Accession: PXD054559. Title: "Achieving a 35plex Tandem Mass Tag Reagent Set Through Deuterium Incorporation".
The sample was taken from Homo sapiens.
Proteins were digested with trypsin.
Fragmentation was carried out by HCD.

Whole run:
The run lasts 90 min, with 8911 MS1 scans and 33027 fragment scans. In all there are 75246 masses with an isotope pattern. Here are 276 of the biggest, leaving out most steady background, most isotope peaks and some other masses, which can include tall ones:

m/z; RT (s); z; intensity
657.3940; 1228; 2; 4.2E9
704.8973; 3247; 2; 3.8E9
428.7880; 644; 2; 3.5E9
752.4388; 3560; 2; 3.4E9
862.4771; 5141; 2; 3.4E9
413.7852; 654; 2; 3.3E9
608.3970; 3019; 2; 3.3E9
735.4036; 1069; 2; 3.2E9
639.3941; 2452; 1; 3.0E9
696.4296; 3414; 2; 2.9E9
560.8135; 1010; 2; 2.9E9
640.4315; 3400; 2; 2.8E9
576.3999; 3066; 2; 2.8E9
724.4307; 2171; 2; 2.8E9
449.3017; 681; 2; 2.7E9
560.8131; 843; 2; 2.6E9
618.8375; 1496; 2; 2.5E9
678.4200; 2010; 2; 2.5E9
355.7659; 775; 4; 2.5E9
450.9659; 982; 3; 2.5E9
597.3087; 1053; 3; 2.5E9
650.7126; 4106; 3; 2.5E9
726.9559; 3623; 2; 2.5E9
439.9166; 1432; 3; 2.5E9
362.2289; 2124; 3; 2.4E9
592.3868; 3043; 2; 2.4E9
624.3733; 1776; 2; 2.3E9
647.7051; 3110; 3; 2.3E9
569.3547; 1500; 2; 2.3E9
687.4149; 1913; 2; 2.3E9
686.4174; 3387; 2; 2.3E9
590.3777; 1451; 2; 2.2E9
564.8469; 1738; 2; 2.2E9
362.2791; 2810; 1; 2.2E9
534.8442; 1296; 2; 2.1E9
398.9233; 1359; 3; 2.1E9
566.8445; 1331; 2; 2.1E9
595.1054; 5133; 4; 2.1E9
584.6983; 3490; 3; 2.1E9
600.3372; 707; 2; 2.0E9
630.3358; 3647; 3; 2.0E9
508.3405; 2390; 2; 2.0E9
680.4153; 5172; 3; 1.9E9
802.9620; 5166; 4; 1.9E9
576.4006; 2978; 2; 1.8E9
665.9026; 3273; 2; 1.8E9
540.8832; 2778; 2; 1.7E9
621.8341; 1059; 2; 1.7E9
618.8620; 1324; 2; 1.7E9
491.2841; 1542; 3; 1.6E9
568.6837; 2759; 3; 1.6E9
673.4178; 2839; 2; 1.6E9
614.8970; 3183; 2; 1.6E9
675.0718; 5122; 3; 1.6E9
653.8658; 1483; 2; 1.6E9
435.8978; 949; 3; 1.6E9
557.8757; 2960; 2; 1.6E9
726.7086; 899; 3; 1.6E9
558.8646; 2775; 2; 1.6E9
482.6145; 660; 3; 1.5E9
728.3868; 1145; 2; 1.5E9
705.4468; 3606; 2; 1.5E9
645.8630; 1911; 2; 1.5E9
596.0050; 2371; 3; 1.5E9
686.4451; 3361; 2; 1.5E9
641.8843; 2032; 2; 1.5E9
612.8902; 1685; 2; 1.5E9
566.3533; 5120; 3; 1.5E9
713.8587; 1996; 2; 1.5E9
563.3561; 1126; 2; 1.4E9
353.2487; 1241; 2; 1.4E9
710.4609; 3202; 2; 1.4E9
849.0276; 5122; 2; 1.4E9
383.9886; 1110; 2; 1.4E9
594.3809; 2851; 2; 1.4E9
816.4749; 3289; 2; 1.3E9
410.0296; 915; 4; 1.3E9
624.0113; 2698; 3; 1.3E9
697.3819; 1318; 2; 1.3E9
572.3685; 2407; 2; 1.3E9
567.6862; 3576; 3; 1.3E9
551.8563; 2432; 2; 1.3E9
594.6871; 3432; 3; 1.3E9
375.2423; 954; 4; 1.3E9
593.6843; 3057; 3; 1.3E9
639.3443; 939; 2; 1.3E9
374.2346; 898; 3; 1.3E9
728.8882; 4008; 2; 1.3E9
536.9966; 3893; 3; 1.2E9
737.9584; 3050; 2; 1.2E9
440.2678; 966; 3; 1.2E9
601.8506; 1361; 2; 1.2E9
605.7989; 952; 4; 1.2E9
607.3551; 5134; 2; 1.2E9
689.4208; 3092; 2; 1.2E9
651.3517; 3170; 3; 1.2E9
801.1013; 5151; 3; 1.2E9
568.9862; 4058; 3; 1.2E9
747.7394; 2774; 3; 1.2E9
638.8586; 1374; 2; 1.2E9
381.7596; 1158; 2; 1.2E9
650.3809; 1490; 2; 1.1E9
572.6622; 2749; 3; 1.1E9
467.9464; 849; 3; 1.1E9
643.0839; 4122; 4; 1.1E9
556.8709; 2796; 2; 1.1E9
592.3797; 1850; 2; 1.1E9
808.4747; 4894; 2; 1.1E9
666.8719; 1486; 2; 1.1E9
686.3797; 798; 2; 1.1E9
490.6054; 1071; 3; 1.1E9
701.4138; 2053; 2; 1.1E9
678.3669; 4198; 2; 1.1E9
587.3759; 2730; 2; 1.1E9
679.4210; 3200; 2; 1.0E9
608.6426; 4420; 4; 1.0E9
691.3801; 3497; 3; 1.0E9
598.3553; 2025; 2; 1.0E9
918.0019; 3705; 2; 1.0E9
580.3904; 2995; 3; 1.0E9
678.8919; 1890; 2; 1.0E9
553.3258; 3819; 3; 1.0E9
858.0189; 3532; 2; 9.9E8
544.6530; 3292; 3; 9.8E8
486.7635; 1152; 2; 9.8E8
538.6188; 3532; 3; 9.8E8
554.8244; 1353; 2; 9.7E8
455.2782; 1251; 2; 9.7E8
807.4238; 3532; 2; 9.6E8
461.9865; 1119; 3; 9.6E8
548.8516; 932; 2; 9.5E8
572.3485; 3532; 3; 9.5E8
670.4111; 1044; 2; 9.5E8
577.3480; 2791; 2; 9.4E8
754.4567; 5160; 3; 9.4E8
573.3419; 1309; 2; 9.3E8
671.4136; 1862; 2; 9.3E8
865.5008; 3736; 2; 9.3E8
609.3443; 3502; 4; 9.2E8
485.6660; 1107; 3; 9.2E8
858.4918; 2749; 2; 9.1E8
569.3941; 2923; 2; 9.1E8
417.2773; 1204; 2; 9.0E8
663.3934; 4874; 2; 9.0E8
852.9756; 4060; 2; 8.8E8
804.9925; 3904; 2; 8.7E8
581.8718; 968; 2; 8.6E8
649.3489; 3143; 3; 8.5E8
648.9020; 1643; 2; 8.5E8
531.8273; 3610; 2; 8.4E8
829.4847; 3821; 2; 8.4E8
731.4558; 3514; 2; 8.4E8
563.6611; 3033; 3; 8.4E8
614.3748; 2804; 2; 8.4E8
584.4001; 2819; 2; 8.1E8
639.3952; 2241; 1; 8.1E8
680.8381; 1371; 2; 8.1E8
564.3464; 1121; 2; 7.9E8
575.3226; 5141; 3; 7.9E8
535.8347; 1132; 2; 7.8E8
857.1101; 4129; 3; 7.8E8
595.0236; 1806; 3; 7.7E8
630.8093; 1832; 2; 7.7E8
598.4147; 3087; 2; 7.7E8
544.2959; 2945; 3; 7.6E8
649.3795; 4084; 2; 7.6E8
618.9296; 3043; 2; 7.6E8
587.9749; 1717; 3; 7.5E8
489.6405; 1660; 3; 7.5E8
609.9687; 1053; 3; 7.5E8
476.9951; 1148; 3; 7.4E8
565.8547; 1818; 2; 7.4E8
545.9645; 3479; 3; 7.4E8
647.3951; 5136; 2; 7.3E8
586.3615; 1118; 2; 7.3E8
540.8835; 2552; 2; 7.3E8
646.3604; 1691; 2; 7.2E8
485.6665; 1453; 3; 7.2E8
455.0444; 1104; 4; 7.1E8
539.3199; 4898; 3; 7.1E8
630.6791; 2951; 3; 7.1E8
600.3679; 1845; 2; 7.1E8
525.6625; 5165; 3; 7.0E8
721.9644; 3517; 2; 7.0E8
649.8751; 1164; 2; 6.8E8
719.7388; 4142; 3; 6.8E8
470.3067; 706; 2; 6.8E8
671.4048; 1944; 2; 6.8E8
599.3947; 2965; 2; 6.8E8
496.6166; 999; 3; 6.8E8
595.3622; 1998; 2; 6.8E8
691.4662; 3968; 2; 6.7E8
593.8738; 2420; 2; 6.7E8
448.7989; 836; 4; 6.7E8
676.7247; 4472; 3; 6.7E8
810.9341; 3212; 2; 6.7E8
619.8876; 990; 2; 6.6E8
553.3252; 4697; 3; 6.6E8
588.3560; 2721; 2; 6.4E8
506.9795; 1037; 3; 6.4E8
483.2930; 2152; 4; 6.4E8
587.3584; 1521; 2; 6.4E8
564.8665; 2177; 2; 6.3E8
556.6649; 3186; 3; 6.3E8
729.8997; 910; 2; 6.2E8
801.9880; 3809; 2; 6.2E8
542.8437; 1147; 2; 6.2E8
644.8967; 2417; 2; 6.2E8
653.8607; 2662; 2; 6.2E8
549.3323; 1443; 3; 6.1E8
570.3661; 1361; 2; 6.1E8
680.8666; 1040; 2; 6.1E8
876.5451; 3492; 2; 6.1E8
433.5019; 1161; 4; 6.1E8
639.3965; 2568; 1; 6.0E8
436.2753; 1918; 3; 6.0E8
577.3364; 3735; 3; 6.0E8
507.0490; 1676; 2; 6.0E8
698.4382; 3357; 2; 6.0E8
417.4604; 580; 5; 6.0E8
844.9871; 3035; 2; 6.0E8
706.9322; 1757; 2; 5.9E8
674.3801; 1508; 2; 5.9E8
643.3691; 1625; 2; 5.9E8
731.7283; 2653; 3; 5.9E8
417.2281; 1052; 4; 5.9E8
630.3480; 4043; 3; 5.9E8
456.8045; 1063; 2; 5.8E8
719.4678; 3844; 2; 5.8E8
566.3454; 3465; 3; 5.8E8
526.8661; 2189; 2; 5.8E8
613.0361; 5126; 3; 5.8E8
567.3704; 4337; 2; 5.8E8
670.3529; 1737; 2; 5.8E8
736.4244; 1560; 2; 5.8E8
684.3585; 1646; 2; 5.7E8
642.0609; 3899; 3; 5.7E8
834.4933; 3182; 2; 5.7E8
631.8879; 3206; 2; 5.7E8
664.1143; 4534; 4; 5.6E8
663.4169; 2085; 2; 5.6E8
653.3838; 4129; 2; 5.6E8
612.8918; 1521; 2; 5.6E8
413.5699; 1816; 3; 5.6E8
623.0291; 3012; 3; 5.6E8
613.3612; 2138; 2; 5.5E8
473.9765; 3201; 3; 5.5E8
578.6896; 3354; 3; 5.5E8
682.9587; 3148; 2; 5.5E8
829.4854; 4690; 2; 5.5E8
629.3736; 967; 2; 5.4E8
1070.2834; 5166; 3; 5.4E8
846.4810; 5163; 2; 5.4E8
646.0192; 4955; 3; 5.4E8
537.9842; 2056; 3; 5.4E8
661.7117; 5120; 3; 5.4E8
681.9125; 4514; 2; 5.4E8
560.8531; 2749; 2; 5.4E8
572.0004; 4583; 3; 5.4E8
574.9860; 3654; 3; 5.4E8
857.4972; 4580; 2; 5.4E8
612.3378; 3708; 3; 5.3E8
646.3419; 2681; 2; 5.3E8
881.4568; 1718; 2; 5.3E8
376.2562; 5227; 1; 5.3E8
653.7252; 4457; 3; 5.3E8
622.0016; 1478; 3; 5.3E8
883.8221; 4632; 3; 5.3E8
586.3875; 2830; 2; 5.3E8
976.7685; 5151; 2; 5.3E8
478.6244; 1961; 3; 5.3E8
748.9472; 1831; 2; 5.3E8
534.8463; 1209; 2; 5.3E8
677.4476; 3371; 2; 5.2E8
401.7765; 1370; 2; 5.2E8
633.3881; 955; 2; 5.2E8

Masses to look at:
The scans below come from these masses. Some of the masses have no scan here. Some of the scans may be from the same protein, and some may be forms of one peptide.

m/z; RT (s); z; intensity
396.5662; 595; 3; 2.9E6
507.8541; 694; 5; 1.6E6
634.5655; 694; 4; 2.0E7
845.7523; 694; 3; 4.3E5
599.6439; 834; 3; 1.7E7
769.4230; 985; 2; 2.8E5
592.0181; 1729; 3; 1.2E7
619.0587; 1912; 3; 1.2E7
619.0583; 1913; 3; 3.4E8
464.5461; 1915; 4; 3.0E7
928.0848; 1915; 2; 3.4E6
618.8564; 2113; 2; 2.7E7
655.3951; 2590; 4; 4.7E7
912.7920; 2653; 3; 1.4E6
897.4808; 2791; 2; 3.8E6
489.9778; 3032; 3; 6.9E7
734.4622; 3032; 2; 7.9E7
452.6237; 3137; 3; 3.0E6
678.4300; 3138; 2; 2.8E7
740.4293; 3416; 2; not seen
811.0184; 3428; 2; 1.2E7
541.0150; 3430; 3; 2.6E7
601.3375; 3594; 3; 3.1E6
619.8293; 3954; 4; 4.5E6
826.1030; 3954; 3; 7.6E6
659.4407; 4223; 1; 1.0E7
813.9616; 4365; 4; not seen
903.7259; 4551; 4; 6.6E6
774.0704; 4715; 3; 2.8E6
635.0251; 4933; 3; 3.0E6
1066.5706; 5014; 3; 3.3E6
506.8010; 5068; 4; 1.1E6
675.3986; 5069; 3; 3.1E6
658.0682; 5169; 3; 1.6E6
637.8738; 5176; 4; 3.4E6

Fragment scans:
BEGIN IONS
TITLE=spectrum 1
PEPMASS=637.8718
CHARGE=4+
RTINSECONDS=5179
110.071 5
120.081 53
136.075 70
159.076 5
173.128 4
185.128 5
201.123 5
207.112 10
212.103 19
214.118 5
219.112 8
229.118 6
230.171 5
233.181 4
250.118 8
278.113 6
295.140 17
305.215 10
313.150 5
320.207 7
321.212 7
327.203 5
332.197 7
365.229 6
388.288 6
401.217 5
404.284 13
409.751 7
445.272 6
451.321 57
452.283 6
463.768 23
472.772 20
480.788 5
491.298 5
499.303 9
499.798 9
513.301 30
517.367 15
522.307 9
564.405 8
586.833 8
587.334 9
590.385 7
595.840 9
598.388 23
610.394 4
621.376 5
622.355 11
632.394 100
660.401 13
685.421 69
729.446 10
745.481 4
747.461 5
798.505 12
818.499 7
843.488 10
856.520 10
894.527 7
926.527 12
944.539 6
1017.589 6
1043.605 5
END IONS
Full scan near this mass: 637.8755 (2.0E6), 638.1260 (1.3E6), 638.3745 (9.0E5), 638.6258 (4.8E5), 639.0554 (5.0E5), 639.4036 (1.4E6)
Best hit: [+304.2071]-VLDPNTVFALVNYISFK[+304.2071] 0.99
Protein: Alpha-1-antiproteinase (SERPINA1, P34955, Bos taurus), a common contaminant
Fragment ions: b3 632.39 | Y immonium 136.08 | y3 685.42 | y1 451.32 | F immonium 120.08 | y2 598.39 | y5-NH3 2+ 472.77 | internal PN 212.10 | internal PNT-H2O 295.14 | b2 517.37 | b1 404.28 | y4 798.51 | b6-H2O 926.53 | b5 843.49 | tag ion 305.22 | b4 729.45 | internal FA 219.11 | internal NY-CO 250.12 | internal FAL 332.20 | internal LD 229.12 | b6 944.54 | internal NY 278.11 | internal VN 214.12 | internal TV 201.12 | internal PNT 313.15 | b7 1043.61 | internal LVN 327.20 | internal AL 185.13 | internal TV-CO 173.13

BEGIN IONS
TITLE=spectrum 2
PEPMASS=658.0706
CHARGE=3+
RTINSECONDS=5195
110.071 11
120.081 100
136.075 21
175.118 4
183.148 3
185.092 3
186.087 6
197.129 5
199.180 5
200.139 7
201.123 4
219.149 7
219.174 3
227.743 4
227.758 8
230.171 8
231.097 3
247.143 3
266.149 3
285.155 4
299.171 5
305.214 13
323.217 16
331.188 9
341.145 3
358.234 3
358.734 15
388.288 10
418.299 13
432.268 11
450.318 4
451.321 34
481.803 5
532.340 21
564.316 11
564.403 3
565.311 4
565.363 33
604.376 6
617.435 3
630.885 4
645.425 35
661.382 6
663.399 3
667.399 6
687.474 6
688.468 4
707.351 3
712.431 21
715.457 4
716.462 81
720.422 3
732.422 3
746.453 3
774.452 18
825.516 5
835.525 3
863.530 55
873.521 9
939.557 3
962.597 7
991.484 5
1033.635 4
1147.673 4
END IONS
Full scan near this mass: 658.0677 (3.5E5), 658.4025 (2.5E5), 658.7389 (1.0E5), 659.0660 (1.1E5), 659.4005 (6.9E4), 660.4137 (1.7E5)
Best hit: [+304.2071]-LNLAFVANLFNK[+304.2071] 0.99
Protein: Plastin-3 (PLS3, P13797)
Fragment ions: F immonium 120.08 | b4 716.46 | b5 863.53 | b3 645.43 | y1 451.32 | y2 565.36 | b2 532.34 | y3 712.43 | b1 418.30 | tag ion 305.21 | internal FV-CO 219.15 | b6 962.60 | internal AN 186.09 | internal NLA 299.17 | y4 825.52 | b8 1147.67 | a4 688.47 | internal VAN 285.16 | b7 1033.64 | y5 939.56 | a3 617.44 | internal FV 247.14

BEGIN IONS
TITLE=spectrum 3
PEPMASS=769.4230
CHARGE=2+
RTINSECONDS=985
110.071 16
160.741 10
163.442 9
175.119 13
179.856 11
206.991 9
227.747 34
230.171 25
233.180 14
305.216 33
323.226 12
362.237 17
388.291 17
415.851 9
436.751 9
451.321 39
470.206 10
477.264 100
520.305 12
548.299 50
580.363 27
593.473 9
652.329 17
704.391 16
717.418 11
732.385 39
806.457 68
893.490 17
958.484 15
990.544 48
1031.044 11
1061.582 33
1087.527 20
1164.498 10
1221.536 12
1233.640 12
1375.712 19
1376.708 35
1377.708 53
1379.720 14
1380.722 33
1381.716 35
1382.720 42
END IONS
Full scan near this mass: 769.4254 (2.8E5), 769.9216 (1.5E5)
Best hit: [+304.2071]-GDAPSPEEK[+304.2071] 0.99
Protein: Tyrosine--tRNA ligase, cytoplasmic (YARS1, P54577)
Fragment ions: b2 477.26 | y4 806.46 | b3 548.30 | y6 990.54 | b5 732.39 | y1 451.32 | tag ion 305.22 | y7 1061.58 | y2 580.36 | b8 1087.53 | y5 893.49 | b1 362.24 | a5 704.39 | b7 958.48 | a3 520.31

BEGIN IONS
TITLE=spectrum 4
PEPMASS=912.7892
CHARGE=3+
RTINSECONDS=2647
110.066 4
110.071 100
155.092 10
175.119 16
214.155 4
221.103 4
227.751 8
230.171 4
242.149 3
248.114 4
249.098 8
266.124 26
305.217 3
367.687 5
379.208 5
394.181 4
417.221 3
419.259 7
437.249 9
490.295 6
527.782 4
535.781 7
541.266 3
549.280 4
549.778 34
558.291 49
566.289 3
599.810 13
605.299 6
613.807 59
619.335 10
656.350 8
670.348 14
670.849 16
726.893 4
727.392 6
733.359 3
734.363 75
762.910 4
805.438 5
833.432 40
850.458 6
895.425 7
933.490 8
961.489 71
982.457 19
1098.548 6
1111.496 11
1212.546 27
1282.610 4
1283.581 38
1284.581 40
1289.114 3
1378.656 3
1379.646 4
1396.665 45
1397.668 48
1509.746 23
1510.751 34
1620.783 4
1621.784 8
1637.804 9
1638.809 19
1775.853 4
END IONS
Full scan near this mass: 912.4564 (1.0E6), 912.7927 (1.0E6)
Best hit: [+304.2071]-NAEDVQHQILATESSNQEYVR as its M+1 isotope 0.90
Protein: Hyaluronan mediated motility receptor (HMMR, O75330)
Fragment ions: H immonium 110.07 | b4 734.36 | b6 961.49 | b8 2+ 613.81 | y12 iso1 1397.67 | y12 1396.67 | b5 833.43 | y11 iso1 1284.58 | y11 1283.58 | y13 iso1 1510.75 | b7 2+ 549.78 | y10 1212.55 | internal QH 266.12 | y13 1509.75 | y14 iso1 1638.81 | y8 982.46 | b9 2+ iso1 670.85 | y1 175.12 | b9 2+ 670.35 | y9 1111.50 | b3 619.34 | y14 1637.80 | y3 437.25 | y14-NH3 iso1 1621.78 | a6 933.49 | b1 419.26 | y7 895.43 | b2 490.30 | b8-NH3 2+ 605.30 | b10 2+ iso1 727.39 | b7 1098.55 | a5 805.44 | internal HQI 379.21 | y12-NH3 1379.65 | internal QI-CO 214.16 | b10 2+ 726.89 | internal QHQ 394.18 | y14-NH3 1620.78 | b7-NH3 2+ 541.27 | y12-H2O 1378.66 | y4 566.29 | internal QI 242.15

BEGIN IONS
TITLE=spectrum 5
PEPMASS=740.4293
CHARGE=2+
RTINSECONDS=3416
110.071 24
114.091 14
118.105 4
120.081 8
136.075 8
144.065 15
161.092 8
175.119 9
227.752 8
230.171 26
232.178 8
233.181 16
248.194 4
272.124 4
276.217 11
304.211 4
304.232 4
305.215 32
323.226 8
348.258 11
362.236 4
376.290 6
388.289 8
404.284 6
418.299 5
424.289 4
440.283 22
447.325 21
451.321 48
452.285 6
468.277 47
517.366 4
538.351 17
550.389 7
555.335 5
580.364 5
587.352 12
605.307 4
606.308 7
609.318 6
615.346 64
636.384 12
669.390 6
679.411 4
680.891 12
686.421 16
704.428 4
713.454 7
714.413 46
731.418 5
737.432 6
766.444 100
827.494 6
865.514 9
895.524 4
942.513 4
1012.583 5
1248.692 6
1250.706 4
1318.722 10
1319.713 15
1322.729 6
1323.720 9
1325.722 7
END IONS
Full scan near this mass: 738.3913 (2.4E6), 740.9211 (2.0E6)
Best hit: [+304.2071]-YFVPMSK[+304.2071] 0.99
Protein: Tyrosine--tRNA ligase, cytoplasmic (YARS1, P54577)
Fragment ions: y4 766.44 | b2 615.35 | y1 451.32 | b1 468.28 | b3 714.41 | tag ion 305.22 | a1 440.28 | y2 538.35 | a3 686.42 | a2 587.35 | y5 865.51 | F immonium 120.08 | Y immonium 136.08 | y3 669.39 | y6 1012.58 | parent-H2O 2+ 731.42 | b5 942.51

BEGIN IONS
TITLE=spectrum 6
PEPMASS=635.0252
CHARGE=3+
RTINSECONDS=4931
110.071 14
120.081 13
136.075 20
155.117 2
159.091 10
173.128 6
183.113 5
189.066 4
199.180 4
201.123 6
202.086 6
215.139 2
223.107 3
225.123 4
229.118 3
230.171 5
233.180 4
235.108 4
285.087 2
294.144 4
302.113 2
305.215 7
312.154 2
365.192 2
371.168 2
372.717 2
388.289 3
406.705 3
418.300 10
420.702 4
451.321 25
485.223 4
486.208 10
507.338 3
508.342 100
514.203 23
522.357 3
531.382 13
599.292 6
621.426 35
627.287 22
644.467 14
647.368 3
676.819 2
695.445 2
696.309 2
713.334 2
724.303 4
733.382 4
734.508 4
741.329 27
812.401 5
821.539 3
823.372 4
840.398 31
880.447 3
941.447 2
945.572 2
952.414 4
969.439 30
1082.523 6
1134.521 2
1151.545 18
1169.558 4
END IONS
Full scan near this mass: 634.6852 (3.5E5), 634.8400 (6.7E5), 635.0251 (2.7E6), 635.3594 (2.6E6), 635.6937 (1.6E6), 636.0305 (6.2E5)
Best hit: DFNHINVELSLLGK[+304.2071] 0.99
Protein: Large ribosomal subunit protein uL6 (RPL9, P32969)
Fragment ions: y2 508.34 | y3 621.43 | b7 840.40 | b8 969.44 | b6 741.33 | y1 451.32 | b4 514.20 | b5 627.29 | b10-H2O 1151.55 | H immonium 110.07 | F immonium 120.08 | a4 486.21 | tag ion 305.22 | internal LS-CO 173.13 | b9 1082.52 | a5 599.29 | internal LS 201.12 | a7 812.40 | internal LS-H2O 183.11 | b10 1169.56 | b8-NH3 952.41 | y4 734.51 | b7-NH3 823.37 | b8 2+ 485.22 | b7 2+ 420.70 | b6-NH3 724.30 | a2 235.11 | internal VE 229.12 | y5 821.54 | a8 941.45 | b6 2+ 371.17 | internal NHI 365.19 | a6 713.33

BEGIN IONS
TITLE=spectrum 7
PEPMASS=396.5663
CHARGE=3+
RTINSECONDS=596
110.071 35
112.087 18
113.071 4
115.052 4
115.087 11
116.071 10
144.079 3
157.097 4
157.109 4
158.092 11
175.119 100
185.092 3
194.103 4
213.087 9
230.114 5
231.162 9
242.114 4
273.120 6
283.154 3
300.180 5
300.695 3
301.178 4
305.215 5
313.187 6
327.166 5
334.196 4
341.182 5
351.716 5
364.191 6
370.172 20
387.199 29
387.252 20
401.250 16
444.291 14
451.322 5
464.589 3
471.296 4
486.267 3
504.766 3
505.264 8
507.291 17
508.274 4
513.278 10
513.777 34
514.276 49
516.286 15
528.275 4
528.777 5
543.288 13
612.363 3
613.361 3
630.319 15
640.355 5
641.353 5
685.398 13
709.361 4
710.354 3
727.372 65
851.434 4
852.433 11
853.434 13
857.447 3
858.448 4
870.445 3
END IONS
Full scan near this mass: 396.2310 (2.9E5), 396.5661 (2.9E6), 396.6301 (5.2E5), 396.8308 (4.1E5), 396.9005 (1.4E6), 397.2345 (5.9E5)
Best hit: [+304.2071]-RPSGVPDR 0.99
Protein: Immunoglobulin lambda-1 light chain (P0DOX8) (or a close relative)
Fragment ions: y1 175.12 | y7 727.37 | y3 387.20 | y3-NH3 370.17 | R-NH3 immonium 112.09 | b7 2+ 507.29 | b5 2+ 401.25 | y6 630.32 | y5 543.29 | b4-NH3 685.40 | y1-NH3 158.09 | b1 2+ 231.16 | internal PD 213.09 | y7 2+ 364.19 | y2-NH3 273.12 | b4 2+ 351.72 | tag ion 305.22 | internal PSGV 341.18 | y7-H2O 709.36 | y1-H2O 157.11 | internal GV 157.10 | y3 2+ 194.10 | internal PSG 242.11 | internal PS 185.09 | y7-NH3 710.35 | y4 486.27

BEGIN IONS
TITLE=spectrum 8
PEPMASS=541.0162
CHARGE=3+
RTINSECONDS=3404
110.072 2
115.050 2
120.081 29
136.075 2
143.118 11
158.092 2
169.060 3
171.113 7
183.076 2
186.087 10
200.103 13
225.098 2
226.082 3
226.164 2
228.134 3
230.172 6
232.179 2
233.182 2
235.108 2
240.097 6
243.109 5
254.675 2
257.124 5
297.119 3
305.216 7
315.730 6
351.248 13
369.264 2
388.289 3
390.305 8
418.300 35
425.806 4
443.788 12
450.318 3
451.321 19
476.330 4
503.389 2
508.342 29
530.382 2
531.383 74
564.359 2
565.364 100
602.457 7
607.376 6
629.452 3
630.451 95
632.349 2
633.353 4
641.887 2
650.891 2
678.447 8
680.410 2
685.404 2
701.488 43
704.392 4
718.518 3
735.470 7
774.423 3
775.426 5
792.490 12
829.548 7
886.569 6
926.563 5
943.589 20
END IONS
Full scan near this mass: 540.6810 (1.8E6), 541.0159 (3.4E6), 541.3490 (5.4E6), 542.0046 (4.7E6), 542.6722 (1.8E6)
Best hit: [+304.2071]-ILVAQGGLGGK[+304.2071] 0.99
Protein: GTP-binding protein 10 (GTPBP10, A4D1E9)
Fragment ions: y3 565.36 | b3 630.45 | b2 531.38 | b4 701.49 | b1 418.30 | y2 508.34 | b7 943.59 | y1 451.32 | internal AQ 200.10 | y6 792.49 | internal VA-CO 143.12 | internal QG 186.09 | a1 390.31 | y4 678.45 | tag ion 305.22 | b5 829.55 | internal VA 171.11 | a3 602.46 | y5 735.47 | b6 886.57 | b7-NH3 926.56 | internal AQG 257.12 | internal QGG 243.11 | internal GGL 228.13 | a2 503.39 | internal QG-CO 158.09 | y2 2+ 254.68 | y1 2+ 226.16 | internal GG 115.05

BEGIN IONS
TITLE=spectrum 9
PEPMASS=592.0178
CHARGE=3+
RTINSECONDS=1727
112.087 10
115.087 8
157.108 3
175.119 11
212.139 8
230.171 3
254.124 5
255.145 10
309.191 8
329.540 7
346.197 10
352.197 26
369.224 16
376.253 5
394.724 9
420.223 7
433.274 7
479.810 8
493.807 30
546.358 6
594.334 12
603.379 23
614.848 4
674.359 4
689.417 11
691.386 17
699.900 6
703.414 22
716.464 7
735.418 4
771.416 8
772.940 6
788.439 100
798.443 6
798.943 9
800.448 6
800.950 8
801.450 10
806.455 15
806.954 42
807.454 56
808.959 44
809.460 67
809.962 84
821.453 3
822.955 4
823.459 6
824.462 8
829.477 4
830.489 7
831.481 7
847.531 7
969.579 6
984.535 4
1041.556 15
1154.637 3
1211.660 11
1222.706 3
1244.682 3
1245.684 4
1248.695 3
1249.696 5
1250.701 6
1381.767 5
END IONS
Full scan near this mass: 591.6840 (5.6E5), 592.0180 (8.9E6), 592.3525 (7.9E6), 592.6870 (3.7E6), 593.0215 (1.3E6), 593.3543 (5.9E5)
Best hit: [+304.2071]-AGLGLGGRPPPQPPR 0.99
Protein: Uncharacterized protein C1orf122 (C1orf122, Q6ZSJ8)
Fragment ions: y7 788.44 | b8 2+ 493.81 | y3-NH3 352.20 | b4 603.38 | b12 2+ 703.41 | y6 691.39 | y3 369.22 | y10-NH3 1041.56 | y5 594.33 | y1 175.12 | y12-NH3 1211.66 | R-NH3 immonium 112.09 | y2-NH3 255.15 | y6 2+ 346.20 | y7 2+ 394.72 | y7-NH3 771.42 | b5 716.46 | internal PPPQ 420.22 | b2 433.27 | b3 546.36 | b8-NH3 969.58 | y14 2+ 699.90 | y14-NH3 1381.77 | b1 376.25 | y6-NH3 674.36 | y9-NH3 984.54 | y12 2+ 614.85 | y11-NH3 1154.64 | y1-H2O 157.11

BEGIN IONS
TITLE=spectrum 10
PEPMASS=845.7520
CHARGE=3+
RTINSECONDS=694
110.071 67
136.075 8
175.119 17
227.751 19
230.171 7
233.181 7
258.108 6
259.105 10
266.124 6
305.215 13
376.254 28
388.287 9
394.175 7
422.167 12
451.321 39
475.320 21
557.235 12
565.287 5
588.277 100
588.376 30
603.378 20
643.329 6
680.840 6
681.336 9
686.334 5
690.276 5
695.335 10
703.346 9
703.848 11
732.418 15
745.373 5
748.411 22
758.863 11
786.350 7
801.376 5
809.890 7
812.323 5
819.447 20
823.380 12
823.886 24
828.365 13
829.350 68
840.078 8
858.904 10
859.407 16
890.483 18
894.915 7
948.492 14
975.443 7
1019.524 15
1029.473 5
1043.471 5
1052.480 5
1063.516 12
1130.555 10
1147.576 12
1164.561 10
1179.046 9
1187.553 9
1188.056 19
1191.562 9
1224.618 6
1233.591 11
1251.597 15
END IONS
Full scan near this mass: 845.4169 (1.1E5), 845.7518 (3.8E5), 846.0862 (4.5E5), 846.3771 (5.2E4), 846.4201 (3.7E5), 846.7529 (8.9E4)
Best hit: [+304.2071]-AVQETDDTSHQEAAC[+57.0215]HK[+304.2071] 0.99
Protein: Alpha-1-antiproteinase (SERPINA1, P34955, Bos taurus), a common contaminant
Fragment ions: H immonium 110.07 | y1 451.32 | y2 588.38 | b1 376.25 | y3 748.41 | b2 475.32 | b3 603.38 | y4 819.45 | y5 890.48 | b13 2+ iso1 859.41 | b9 1251.60 | y6 1019.52 | b4 732.42 | b6 948.49 | tag ion 305.22 | y7 1147.58 | b7 1063.52 | b12 2+ 823.38 | b11 2+ 758.86 | b9-H2O 1233.59 | y7-NH3 1130.56 | b13 2+ 858.90 | b8 1164.56 | parent-NH3 3+ 840.08 | internal HQ 266.12 | internal QE 258.11 | y7-H2O 2+ 565.29 | y9 2+ 686.33

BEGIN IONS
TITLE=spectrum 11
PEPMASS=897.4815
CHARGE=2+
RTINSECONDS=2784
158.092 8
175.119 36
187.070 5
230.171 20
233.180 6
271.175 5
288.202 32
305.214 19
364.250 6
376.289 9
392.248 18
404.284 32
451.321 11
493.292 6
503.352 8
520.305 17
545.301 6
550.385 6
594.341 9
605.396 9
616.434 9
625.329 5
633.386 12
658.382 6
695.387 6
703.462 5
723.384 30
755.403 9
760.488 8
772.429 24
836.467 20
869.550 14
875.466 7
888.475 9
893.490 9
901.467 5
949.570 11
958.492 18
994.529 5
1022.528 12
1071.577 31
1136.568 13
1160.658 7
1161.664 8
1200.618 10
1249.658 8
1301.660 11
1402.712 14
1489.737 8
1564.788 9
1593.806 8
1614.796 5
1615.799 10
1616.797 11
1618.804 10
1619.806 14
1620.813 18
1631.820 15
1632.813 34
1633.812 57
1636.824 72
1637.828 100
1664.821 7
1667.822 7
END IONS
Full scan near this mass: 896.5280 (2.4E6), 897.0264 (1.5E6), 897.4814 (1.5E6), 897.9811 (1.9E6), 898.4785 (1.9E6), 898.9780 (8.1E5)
Best hit: [+304.2071]-STTELGENLQELR 0.99
Protein: Utrophin (UTRN, P46939)
Fragment ions: y1 175.12 | y2 288.20 | y9 1071.58 | b4 723.38 | y6 772.43 | b5 836.47 | tag ion 305.21 | y8 958.49 | b1 392.25 | y12 1402.71 | b8 1136.57 | b7 1022.53 | y11 1301.66 | y10 1200.62 | b6 893.49 | parent-H2O 2+ 888.48 | y6-NH3 755.40 | b3 594.34 | b9 1249.66 | b11-NH3 1489.74 | y1-NH3 158.09 | y4 545.30 | y5 658.38 | a4 695.39 | a1 364.25 | b2 493.29 | a7 994.53 | y2-NH3 271.18 | y7 901.47

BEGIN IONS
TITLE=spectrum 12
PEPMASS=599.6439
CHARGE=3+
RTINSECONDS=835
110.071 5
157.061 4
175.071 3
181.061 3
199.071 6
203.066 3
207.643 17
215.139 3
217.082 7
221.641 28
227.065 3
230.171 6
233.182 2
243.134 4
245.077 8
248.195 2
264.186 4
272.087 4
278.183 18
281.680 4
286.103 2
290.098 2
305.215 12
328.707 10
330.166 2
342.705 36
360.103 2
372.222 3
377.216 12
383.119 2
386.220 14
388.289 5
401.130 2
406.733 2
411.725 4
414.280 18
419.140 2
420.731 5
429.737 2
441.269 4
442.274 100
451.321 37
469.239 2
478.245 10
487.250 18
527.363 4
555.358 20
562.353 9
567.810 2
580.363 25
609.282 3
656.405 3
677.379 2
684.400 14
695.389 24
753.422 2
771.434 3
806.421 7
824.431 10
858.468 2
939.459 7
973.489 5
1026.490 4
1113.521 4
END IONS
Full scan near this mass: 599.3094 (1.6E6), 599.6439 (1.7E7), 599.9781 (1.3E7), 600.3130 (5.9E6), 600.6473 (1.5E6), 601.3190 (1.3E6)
Best hit: [+304.2071]-HLESSDEDEK[+304.2071] 0.99
Protein: Utrophin (UTRN, P46939)
Fragment ions: b1 442.27 | y1 451.32 | b3 2+ 342.71 | b1 2+ 221.64 | y2 580.36 | y3 695.39 | b2 555.36 | b6 2+ 487.25 | b2 2+ 278.18 | a1 414.28 | b3 684.40 | b4 2+ 386.22 | b4-H2O 2+ 377.22 | tag ion 305.22 | b6-H2O 2+ 478.25 | y4 824.43 | y2-H2O 562.35 | internal DE 245.08 | y4-H2O 806.42 | internal ES 217.08 | y5 939.46 | internal ES-H2O 199.07 | H immonium 110.07 | b6 973.49 | b5-H2O 2+ 420.73 | internal SS-H2O 157.06 | y7 1113.52 | y6 1026.49 | y2-H2O 2+ 281.68 | a2 527.36 | internal LE 243.13 | internal SSD-H2O 272.09 | b4 771.43 | b8 2+ 609.28 | a3 656.41 | internal SS 175.07 | internal SD 203.07 | internal DE-H2O 227.07 | internal LE-CO 215.14 | b5 2+ 429.74 | internal SSD 290.10 | internal DED 360.10 | y3-H2O 677.38 | b4-H2O 753.42 | internal LES 330.17 | b5 858.47 | internal ESSD 419.14

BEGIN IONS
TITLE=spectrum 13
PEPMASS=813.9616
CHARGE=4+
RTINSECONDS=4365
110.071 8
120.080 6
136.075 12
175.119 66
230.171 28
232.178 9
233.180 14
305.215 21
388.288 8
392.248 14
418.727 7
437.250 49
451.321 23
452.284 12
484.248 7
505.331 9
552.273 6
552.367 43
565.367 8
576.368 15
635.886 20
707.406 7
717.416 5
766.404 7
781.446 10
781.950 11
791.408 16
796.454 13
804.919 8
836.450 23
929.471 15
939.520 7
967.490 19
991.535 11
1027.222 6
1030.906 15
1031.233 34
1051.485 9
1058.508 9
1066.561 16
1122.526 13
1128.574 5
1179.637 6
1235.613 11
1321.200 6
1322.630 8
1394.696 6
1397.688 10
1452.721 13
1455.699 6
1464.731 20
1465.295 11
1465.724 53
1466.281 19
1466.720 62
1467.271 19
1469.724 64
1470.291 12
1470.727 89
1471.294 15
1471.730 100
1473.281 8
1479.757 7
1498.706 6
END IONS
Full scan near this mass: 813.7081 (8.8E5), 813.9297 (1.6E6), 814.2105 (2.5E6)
Best hit: [+304.2071]-FIK[+304.2071]GTDYQLSK[+304.2071]EYTLDVYR as its M+1 isotope 0.99
Protein: Tyrosine--tRNA ligase, cytoplasmic (YARS1, P54577)
Fragment ions: y1 175.12 | y3 437.25 | tag ion 305.22 | b6 2+ 635.89 | y7 929.47 | b1 452.28 | Y immonium 136.08 | y13 2+ 991.54 | b8 2+ iso1 781.95 | b8 2+ 781.45 | y8 1058.51 | b2 565.37 | y6 766.40 | F immonium 120.08 | y4 552.27 | b7 2+ 717.42

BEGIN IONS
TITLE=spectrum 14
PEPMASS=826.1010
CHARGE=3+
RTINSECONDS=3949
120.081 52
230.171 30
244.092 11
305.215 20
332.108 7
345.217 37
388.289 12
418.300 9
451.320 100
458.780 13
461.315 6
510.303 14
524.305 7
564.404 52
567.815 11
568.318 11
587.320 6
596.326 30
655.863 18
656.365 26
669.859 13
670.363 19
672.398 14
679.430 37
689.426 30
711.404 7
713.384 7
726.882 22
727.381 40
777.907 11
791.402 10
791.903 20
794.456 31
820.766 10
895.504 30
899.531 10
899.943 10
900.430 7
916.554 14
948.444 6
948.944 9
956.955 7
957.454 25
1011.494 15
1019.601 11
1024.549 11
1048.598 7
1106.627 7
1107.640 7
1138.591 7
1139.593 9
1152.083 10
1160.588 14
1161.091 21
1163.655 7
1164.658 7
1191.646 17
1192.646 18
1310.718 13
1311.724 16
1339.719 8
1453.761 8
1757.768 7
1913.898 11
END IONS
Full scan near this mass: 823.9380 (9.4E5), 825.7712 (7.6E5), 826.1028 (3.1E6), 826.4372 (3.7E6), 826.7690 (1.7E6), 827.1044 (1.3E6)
Best hit: [+304.2071]-RIDINMSGFNETDDLK[+304.2071] 0.99
Protein: Plastin-3 (PLS3, P13797)
Fragment ions: y1 451.32 | F immonium 120.08 | y2 564.40 | b3 2+ 345.22 | y3 679.43 | y4 794.46 | b8 2+ 596.33 | b3 689.43 | y5 895.50 | b10 2+ 726.88 | tag ion 305.22 | b9 2+ iso1 670.36 | b8 iso1 1192.65 | b8 1191.65 | b3-NH3 672.40 | b5 916.55 | b5 2+ 458.78 | b9 2+ 669.86 | b7 2+ iso1 568.32 | y6 1024.55 | internal NE 244.09 | b7 2+ 567.82 | b5-NH3 899.53 | b11 2+ 791.40 | y7 iso1 1139.59 | b14-NH3 2+ iso1 948.94 | internal TDD 332.11 | b6 2+ 524.31 | b14 2+ 956.96 | a8 iso1 1164.66 | y7 1138.59 | a8 1163.66 | b8-H2O 2+ 587.32 | b1 461.32 | b14-NH3 2+ 948.44

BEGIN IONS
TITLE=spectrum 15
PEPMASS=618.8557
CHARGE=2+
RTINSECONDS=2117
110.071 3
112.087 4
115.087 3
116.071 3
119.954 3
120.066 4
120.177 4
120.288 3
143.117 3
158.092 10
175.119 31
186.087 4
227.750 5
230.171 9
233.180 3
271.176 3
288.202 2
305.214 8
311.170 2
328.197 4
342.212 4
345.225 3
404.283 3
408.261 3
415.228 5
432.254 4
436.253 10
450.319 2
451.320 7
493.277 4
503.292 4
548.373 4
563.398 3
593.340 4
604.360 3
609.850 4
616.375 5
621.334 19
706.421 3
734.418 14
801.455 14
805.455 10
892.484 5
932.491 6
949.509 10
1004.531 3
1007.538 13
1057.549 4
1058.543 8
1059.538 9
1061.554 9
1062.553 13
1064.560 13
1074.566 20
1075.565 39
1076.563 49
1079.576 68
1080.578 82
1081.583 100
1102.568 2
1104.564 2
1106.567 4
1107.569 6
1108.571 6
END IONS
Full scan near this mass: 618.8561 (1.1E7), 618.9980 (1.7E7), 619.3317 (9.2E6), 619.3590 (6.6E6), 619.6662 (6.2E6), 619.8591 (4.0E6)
Best hit: [+304.2071]-MGQLASGIR 0.99
Protein: Utrophin (UTRN, P46939)
Fragment ions: y1 175.12 | b3 621.33 | b4 734.42 | y8 801.46 | b5 805.46 | b7 949.51 | b1 436.25 | y1-NH3 158.09 | tag ion 305.21 | b7-NH3 932.49 | b6 892.48 | y4-NH3 415.23 | y6 616.38 | parent-H2O 2+ 609.85 | y5 503.29 | b2 493.28 | y3-NH3 328.20 | y4 432.25 | R-NH3 immonium 112.09 | a3 593.34 | y2-NH3 271.18 | a1 408.26 | y3 345.23 | a4 706.42 | y2 288.20

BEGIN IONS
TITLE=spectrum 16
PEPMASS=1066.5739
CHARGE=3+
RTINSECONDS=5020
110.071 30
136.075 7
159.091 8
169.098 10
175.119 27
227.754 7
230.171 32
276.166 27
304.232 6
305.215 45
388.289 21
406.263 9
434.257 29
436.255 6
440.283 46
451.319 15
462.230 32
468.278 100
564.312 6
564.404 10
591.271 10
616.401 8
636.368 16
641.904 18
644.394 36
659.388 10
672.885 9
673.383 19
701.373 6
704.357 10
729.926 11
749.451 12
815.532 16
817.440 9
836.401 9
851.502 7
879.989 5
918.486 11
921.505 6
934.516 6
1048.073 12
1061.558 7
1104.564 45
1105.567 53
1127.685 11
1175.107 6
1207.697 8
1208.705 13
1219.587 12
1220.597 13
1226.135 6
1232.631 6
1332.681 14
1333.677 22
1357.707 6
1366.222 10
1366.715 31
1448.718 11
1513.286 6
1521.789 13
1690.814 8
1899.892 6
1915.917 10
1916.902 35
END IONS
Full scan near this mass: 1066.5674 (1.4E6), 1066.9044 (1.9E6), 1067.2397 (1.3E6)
Best hit: [+304.2071]-YPALTK[+304.2071]PENQDIDWTLLEGETR 0.99
Protein: Plastin-3 (PLS3, P13797)
Fragment ions: b1 468.28 | y9 iso1 1105.57 | a1 440.28 | tag ion 305.22 | y9 1104.56 | y4 462.23 | y1 175.12 | y2 276.17 | y11 iso1 1333.68 | b6 2+ 641.90 | b3 636.37 | internal PALTK[+304.2071] 815.53 | y11 1332.68 | y10 iso1 1220.60 | y10 1219.59 | b4 749.45 | y8 918.49 | y6 704.36 | y5 591.27 | y16 1915.92 | y7 817.44 | y14-H2O 2+ 836.40 | W immonium 159.09 | Y immonium 136.08

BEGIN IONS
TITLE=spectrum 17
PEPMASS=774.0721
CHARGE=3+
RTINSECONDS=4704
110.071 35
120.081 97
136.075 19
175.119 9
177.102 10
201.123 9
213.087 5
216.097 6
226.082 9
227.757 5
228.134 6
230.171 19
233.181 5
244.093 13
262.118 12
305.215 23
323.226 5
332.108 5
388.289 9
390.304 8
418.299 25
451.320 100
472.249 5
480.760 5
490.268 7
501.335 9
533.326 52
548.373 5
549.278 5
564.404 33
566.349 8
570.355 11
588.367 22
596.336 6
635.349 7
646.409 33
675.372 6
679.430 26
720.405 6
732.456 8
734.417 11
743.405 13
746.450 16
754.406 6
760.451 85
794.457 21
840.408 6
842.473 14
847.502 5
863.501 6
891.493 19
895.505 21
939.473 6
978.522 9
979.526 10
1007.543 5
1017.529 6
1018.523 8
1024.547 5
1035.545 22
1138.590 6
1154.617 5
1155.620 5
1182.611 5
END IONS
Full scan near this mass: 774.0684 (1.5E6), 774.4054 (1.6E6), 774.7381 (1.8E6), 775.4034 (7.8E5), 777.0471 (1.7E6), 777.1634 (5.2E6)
Relative to scan 14, the neutral mass is about 156.09 Da lighter. The peaks in common include scan 14's y1, y2, y3, y4, y5, y6 and y7. Moved by the same mass: that scan's b3 to 533.33 (b2 here), b5 to 760.45 (b4 here), b8 to 1035.55 (b7 here).
Best hit: [+304.2071]-IDINMSGFNETDDLK[+304.2071] 0.99
Protein: Plastin-3 (PLS3, P13797)
Fragment ions: y1 451.32 | F immonium 120.08 | b4 760.45 | b2 533.33 | y2 564.40 | b3 646.41 | y3 679.43 | b1 418.30 | tag ion 305.22 | b7 1035.55 | y4 794.46 | y5 895.51 | b5 891.49 | internal NE 244.09 | internal FN 262.12 | b6 iso1 979.53 | b6 978.52 | internal NE-H2O 226.08 | b7-NH3 1018.52 | a1 390.30 | a4 732.46 | internal NE-CO 216.10 | a5 863.50 | b7-H2O 1017.53 | internal IN 228.13 | y7 1138.59 | b8 1182.61 | internal TDD 332.11 | y6 1024.55 | a8 iso1 1155.62 | a8 1154.62

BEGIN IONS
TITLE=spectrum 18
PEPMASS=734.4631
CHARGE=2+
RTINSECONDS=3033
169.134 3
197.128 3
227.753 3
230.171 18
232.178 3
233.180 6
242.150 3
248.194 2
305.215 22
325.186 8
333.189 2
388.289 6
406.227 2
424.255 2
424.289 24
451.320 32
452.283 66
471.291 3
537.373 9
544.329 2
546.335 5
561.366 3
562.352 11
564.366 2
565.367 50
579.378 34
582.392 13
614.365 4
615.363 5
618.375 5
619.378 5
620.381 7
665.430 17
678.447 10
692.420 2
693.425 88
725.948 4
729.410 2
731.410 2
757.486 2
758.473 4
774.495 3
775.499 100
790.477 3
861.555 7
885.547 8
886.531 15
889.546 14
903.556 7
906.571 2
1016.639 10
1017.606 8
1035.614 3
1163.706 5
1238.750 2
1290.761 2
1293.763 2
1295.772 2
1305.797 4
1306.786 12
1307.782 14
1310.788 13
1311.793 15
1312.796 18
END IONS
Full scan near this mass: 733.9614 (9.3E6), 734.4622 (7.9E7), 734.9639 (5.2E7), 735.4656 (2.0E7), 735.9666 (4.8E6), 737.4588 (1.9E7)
Best hit: [+304.2071]-FLQPVQK[+304.2071] 0.99
Protein: Protein transport protein Sec23A (SEC23A, Q15436)
Fragment ions: y4 775.50 | b3 693.43 | b1 452.28 | b2 565.37 | y2 579.38 | y1 451.32 | a1 424.29 | tag ion 305.22 | a3 665.43 | y5-NH3 886.53 | b5 889.55 | y2-NH3 562.35 | y3 678.45 | y6 1016.64 | a2 537.37 | internal QPV 325.19 | b6 1017.61 | y5 903.56 | a5 861.56 | y4-NH3 758.47 | parent-NH3 2+ 725.95 | internal PV-CO 169.13 | b4 790.48 | y2-H2O 561.37 | internal LQ 242.15 | internal PV 197.13 | y4-H2O 757.49

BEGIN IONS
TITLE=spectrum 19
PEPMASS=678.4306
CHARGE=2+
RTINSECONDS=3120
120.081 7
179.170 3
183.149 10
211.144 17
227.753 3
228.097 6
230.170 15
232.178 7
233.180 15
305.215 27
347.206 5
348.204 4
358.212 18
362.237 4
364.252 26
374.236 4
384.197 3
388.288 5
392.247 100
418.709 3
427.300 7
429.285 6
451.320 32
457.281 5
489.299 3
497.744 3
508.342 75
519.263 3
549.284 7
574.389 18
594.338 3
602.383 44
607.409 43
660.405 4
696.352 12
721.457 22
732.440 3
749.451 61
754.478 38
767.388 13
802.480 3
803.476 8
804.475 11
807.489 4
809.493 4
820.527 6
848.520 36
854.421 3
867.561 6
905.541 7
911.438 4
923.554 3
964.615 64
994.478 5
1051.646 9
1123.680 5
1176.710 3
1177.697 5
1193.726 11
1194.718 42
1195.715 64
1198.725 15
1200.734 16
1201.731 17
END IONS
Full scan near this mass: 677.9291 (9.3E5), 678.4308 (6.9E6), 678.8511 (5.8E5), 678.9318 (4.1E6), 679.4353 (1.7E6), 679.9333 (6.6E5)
Best hit: [+304.2071]-SPLFVGK[+304.2071] 0.99
Protein: Alpha-1-antiproteinase (SERPINA1, P34955, Bos taurus), a common contaminant
Fragment ions: b1 392.25 | y2 508.34 | y6 964.62 | b4 749.45 | b3 602.38 | y3 607.41 | y4 754.48 | b5 848.52 | y1 451.32 | tag ion 305.22 | a1 364.25 | a4 721.46 | a3 574.39 | internal PLF 358.21 | internal PL 211.14 | internal PL-CO 183.15 | b6 905.54 | F immonium 120.08 | a5 820.53 | y5 867.56 | internal PLFV 457.28 | b2 489.30

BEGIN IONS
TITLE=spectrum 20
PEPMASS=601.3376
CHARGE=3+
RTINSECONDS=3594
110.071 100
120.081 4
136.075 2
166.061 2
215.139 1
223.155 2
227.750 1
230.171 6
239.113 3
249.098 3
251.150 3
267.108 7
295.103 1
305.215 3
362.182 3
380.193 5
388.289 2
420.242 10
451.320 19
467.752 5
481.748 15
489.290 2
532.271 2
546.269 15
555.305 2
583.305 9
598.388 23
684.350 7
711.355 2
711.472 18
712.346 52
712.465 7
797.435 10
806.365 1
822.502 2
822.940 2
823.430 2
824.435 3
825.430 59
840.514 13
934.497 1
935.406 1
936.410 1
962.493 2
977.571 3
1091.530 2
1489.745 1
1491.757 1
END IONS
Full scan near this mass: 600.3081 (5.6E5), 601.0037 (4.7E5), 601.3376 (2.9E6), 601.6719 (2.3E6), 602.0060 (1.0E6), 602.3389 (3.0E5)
Best hit: [+304.2071]-DYELHELFK[+304.2071] 0.99
Protein: Plastin-3 (PLS3, P13797)
Fragment ions: H immonium 110.07 | b4 825.43 | b3 712.35 | y2 598.39 | y1 451.32 | y3 711.47 | b5 2+ 481.75 | b6 2+ 546.27 | y4 840.51 | b1 420.24 | a4 797.44 | b2 583.31 | a3 684.35 | internal HE 267.11 | internal ELH 380.19 | F immonium 120.08 | internal HE-CO 239.11 | internal LH 251.15 | tag ion 305.22 | y5 977.57 | internal ELH-H2O 362.18 | internal HE-H2O 249.10 | b5 962.49 | b6 1091.53 | y5 2+ 489.29 | Y immonium 136.08 | a2 555.31 | internal LH-CO 223.16 | y4-H2O 822.50 | a5 934.50

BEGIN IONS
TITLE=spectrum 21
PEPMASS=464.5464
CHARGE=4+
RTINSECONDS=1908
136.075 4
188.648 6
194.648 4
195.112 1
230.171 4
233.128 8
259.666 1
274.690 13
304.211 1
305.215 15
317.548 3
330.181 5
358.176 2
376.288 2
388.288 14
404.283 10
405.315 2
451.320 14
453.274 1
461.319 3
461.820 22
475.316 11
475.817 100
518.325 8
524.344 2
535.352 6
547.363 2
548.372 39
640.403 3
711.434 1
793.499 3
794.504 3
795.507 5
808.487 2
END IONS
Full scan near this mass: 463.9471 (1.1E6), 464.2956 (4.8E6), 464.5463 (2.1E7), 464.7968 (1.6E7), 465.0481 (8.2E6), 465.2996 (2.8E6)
Best hit: [+304.2071]-VNK[+304.2071]PPYPK[+304.2071] 0.99
Protein: Plastin-3 (PLS3, P13797) (or a close relative)
Fragment ions: b3 2+ 475.82 | y2 548.37 | tag ion 305.22 | y1 451.32 | y2 2+ 274.69 | b1 404.28 | b2 518.33 | Y immonium 136.08 | a1 376.29 | b4 2+ 524.34 | internal PPY 358.18 | y4 808.49 | y3 711.43 | internal PP 195.11 | y5 2+ 453.27

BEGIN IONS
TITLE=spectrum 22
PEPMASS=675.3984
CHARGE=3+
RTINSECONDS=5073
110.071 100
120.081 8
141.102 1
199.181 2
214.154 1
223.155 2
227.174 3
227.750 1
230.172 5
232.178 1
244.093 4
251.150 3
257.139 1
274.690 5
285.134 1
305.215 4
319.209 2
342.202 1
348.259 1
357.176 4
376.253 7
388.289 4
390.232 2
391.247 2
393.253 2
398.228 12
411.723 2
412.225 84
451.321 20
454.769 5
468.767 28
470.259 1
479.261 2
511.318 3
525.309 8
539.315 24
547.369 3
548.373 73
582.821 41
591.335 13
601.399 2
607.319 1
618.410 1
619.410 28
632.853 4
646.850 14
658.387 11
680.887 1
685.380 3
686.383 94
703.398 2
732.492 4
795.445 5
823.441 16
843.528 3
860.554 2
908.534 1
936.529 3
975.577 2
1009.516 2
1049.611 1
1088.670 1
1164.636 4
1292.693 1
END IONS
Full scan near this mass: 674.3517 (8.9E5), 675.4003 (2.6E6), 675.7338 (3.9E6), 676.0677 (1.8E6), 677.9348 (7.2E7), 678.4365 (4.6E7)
Best hit: [+304.2071]-AYFHLLN[+0.9840]QIAPK[+304.2071] 0.99
Protein: Plastin-3 (PLS3, P13797) (or a close relative)
Fragment ions: H immonium 110.07 | b3 686.38 | b4 2+ 412.23 | y2 548.37 | b7 2+ 582.82 | b5 2+ 468.77 | y3 619.41 | b2 539.32 | y1 451.32 | b4 823.44 | b8 2+ 646.85 | a3 658.39 | F immonium 120.08 | b6 2+ 525.31 | b1 376.25 | a4 795.45 | y2 2+ 274.69 | y4 732.49 | internal LN[+0.9840]Q 357.18 | tag ion 305.22 | b7 1164.64 | internal N[+0.9840]Q 244.09 | b5 936.53 | y5-NH3 843.53 | internal HL 251.15 | a2 511.32 | internal LL 227.17 | internal HLLN[+0.9840] 479.26 | y6 975.58 | internal LL-CO 199.18 | internal HL-CO 223.16 | y3-H2O 601.40 | y5 860.55 | b9 2+ 703.40 | internal FH 285.13 | internal LLN[+0.9840] 342.20 | b8 1292.69 | internal LLN[+0.9840]Q 470.26 | y7 1088.67 | internal FH-CO 257.14 | a1 348.26 | b6 1049.61 | a5 908.53

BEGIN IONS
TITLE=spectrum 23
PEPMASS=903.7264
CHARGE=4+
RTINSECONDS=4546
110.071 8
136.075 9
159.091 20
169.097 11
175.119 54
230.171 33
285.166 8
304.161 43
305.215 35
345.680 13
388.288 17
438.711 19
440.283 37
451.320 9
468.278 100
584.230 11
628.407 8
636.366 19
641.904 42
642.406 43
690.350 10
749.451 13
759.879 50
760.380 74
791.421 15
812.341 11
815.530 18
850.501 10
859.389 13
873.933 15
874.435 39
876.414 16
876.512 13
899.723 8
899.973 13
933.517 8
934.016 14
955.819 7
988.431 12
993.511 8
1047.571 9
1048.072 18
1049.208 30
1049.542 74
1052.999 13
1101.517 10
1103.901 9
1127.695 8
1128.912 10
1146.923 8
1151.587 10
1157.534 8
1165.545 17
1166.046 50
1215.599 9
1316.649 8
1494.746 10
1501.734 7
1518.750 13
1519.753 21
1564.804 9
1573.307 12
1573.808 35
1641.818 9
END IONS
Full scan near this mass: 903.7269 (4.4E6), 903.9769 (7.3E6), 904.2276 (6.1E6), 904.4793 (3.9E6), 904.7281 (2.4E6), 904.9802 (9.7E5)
Compared with scan 16, the neutral mass is about 414.18 Da heavier. Shared peaks include scan 16's b1, b3, b4, b6 2+ and y1. Moved by the same mass: scan 16's y2 to 690.35 (y5 here), y4 to 876.41 (y7 here), y9 to 1518.75 (y12 here).
Best hit: [+304.2071]-YPALTK[+304.2071]PENQDIDWTLLEGETREER 0.90
Protein: Plastin-3 (PLS3, P13797)
Fragment ions: b1 468.28 | y12 2+ iso1 760.38 | y1 175.12 | y12 2+ 759.88 | b6 2+ iso1 642.41 | y2 304.16 | b6 2+ 641.90 | a1 440.28 | tag ion 305.22 | y12 iso1 1519.75 | W immonium 159.09 | y7 2+ 438.71 | b3 636.37 | internal PALTK[+304.2071] 815.53 | b13 2+ iso1 1048.07 | y19 2+ 1165.55 | y7 876.41 | y14 2+ 873.93 | b11 2+ iso1 934.02 | y12 1518.75 | y5 2+ 345.68 | b4 749.45 | y7-NH3 859.39 | y8-NH3 988.43 | internal PENQD 584.23 | internal PA 169.10 | y5 690.35 | b5 850.50 | y9-NH3 1101.52 | b13 2+ 1047.57 | Y immonium 136.08 | b11 2+ 933.52 | y12-NH3 1501.73

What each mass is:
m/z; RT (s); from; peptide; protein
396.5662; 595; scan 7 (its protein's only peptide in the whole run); [+304.2071]-RPSGVPDR; Immunoglobulin lambda-1 light chain (P0DOX8) (or a close relative) (rests on one peptide)
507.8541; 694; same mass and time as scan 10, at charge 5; [+304.2071]-AVQETDDTSHQEAAC[+57.0215]HK[+304.2071]; SERPINA1 of Bos taurus, a contaminant
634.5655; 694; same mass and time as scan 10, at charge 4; [+304.2071]-AVQETDDTSHQEAAC[+57.0215]HK[+304.2071]; SERPINA1 of Bos taurus, a contaminant
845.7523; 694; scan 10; [+304.2071]-AVQETDDTSHQEAAC[+57.0215]HK[+304.2071]; SERPINA1 of Bos taurus, a contaminant
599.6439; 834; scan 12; [+304.2071]-HLESSDEDEK[+304.2071]; UTRN
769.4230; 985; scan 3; [+304.2071]-GDAPSPEEK[+304.2071]; YARS1
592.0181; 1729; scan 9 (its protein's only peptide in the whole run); [+304.2071]-AGLGLGGRPPPQPPR; C1orf122 (rests on one peptide)
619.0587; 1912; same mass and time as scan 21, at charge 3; [+304.2071]-VNK[+304.2071]PPYPK[+304.2071]; PLS3 (or a close relative)
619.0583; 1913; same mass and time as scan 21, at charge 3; [+304.2071]-VNK[+304.2071]PPYPK[+304.2071]; PLS3 (or a close relative)
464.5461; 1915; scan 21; [+304.2071]-VNK[+304.2071]PPYPK[+304.2071]; PLS3 (or a close relative)
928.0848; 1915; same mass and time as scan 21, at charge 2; [+304.2071]-VNK[+304.2071]PPYPK[+304.2071]; PLS3 (or a close relative)
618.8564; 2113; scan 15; [+304.2071]-MGQLASGIR; UTRN
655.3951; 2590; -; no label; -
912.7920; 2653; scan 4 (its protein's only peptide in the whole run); [+304.2071]-NAEDVQHQILATESSNQEYVR as its M+1 isotope; HMMR (rests on one peptide)
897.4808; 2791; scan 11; [+304.2071]-STTELGENLQELR; UTRN
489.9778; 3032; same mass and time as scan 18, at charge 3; [+304.2071]-FLQPVQK[+304.2071]; SEC23A
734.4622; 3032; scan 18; [+304.2071]-FLQPVQK[+304.2071]; SEC23A
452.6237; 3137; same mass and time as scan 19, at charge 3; [+304.2071]-SPLFVGK[+304.2071]; SERPINA1 of Bos taurus, a contaminant
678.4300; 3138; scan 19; [+304.2071]-SPLFVGK[+304.2071]; SERPINA1 of Bos taurus, a contaminant
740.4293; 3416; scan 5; [+304.2071]-YFVPMSK[+304.2071]; YARS1
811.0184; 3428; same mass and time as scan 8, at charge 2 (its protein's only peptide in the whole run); [+304.2071]-ILVAQGGLGGK[+304.2071]; GTPBP10 (rests on one peptide)
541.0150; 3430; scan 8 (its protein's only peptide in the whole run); [+304.2071]-ILVAQGGLGGK[+304.2071]; GTPBP10 (rests on one peptide)
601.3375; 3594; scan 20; [+304.2071]-DYELHELFK[+304.2071]; PLS3
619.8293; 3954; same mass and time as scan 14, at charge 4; [+304.2071]-RIDINMSGFNETDDLK[+304.2071]; PLS3
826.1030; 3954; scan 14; [+304.2071]-RIDINMSGFNETDDLK[+304.2071]; PLS3
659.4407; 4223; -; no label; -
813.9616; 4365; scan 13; [+304.2071]-FIK[+304.2071]GTDYQLSK[+304.2071]EYTLDVYR as its M+1 isotope; YARS1
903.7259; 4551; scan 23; [+304.2071]-YPALTK[+304.2071]PENQDIDWTLLEGETREER; PLS3
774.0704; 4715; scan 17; [+304.2071]-IDINMSGFNETDDLK[+304.2071]; PLS3
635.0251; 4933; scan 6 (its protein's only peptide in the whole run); DFNHINVELSLLGK[+304.2071]; RPL9 (rests on one peptide)
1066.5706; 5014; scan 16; [+304.2071]-YPALTK[+304.2071]PENQDIDWTLLEGETR; PLS3
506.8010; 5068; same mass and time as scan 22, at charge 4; [+304.2071]-AYFHLLN[+0.9840]QIAPK[+304.2071]; PLS3 (or a close relative)
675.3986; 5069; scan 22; [+304.2071]-AYFHLLN[+0.9840]QIAPK[+304.2071]; PLS3 (or a close relative)
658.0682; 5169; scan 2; [+304.2071]-LNLAFVANLFNK[+304.2071]; PLS3
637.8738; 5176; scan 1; [+304.2071]-VLDPNTVFALVNYISFK[+304.2071]; SERPINA1 of Bos taurus, a contaminant

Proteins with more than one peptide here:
- Scans 1, 10 and 19: 3 peptides of Alpha-1-antiproteinase (SERPINA1, P34955, Bos taurus), a common contaminant. These scans cover residues 31-47, 197-213 and 403-409 of its 416 residues.
- Scans 2, 14, 16, 17, 20, 21, 22 and 23: 8 peptides of Plastin-3 (PLS3, P13797). These scans cover residues 34-42, 301-312, 320-335, 365-401 and 445-452 of its 630 residues. 2 of the peptides could also come from a close relative.
- Scans 3, 5 and 13: 3 peptides of Tyrosine--tRNA ligase, cytoplasmic (YARS1, P54577). These scans cover residues 2-10, 52-58 and 117-135 of its 528 residues.
- Scans 11, 12 and 15: 3 peptides of Utrophin (UTRN, P46939). These scans cover residues 1792-1801, 1856-1864 and 2111-2123 of its 3433 residues.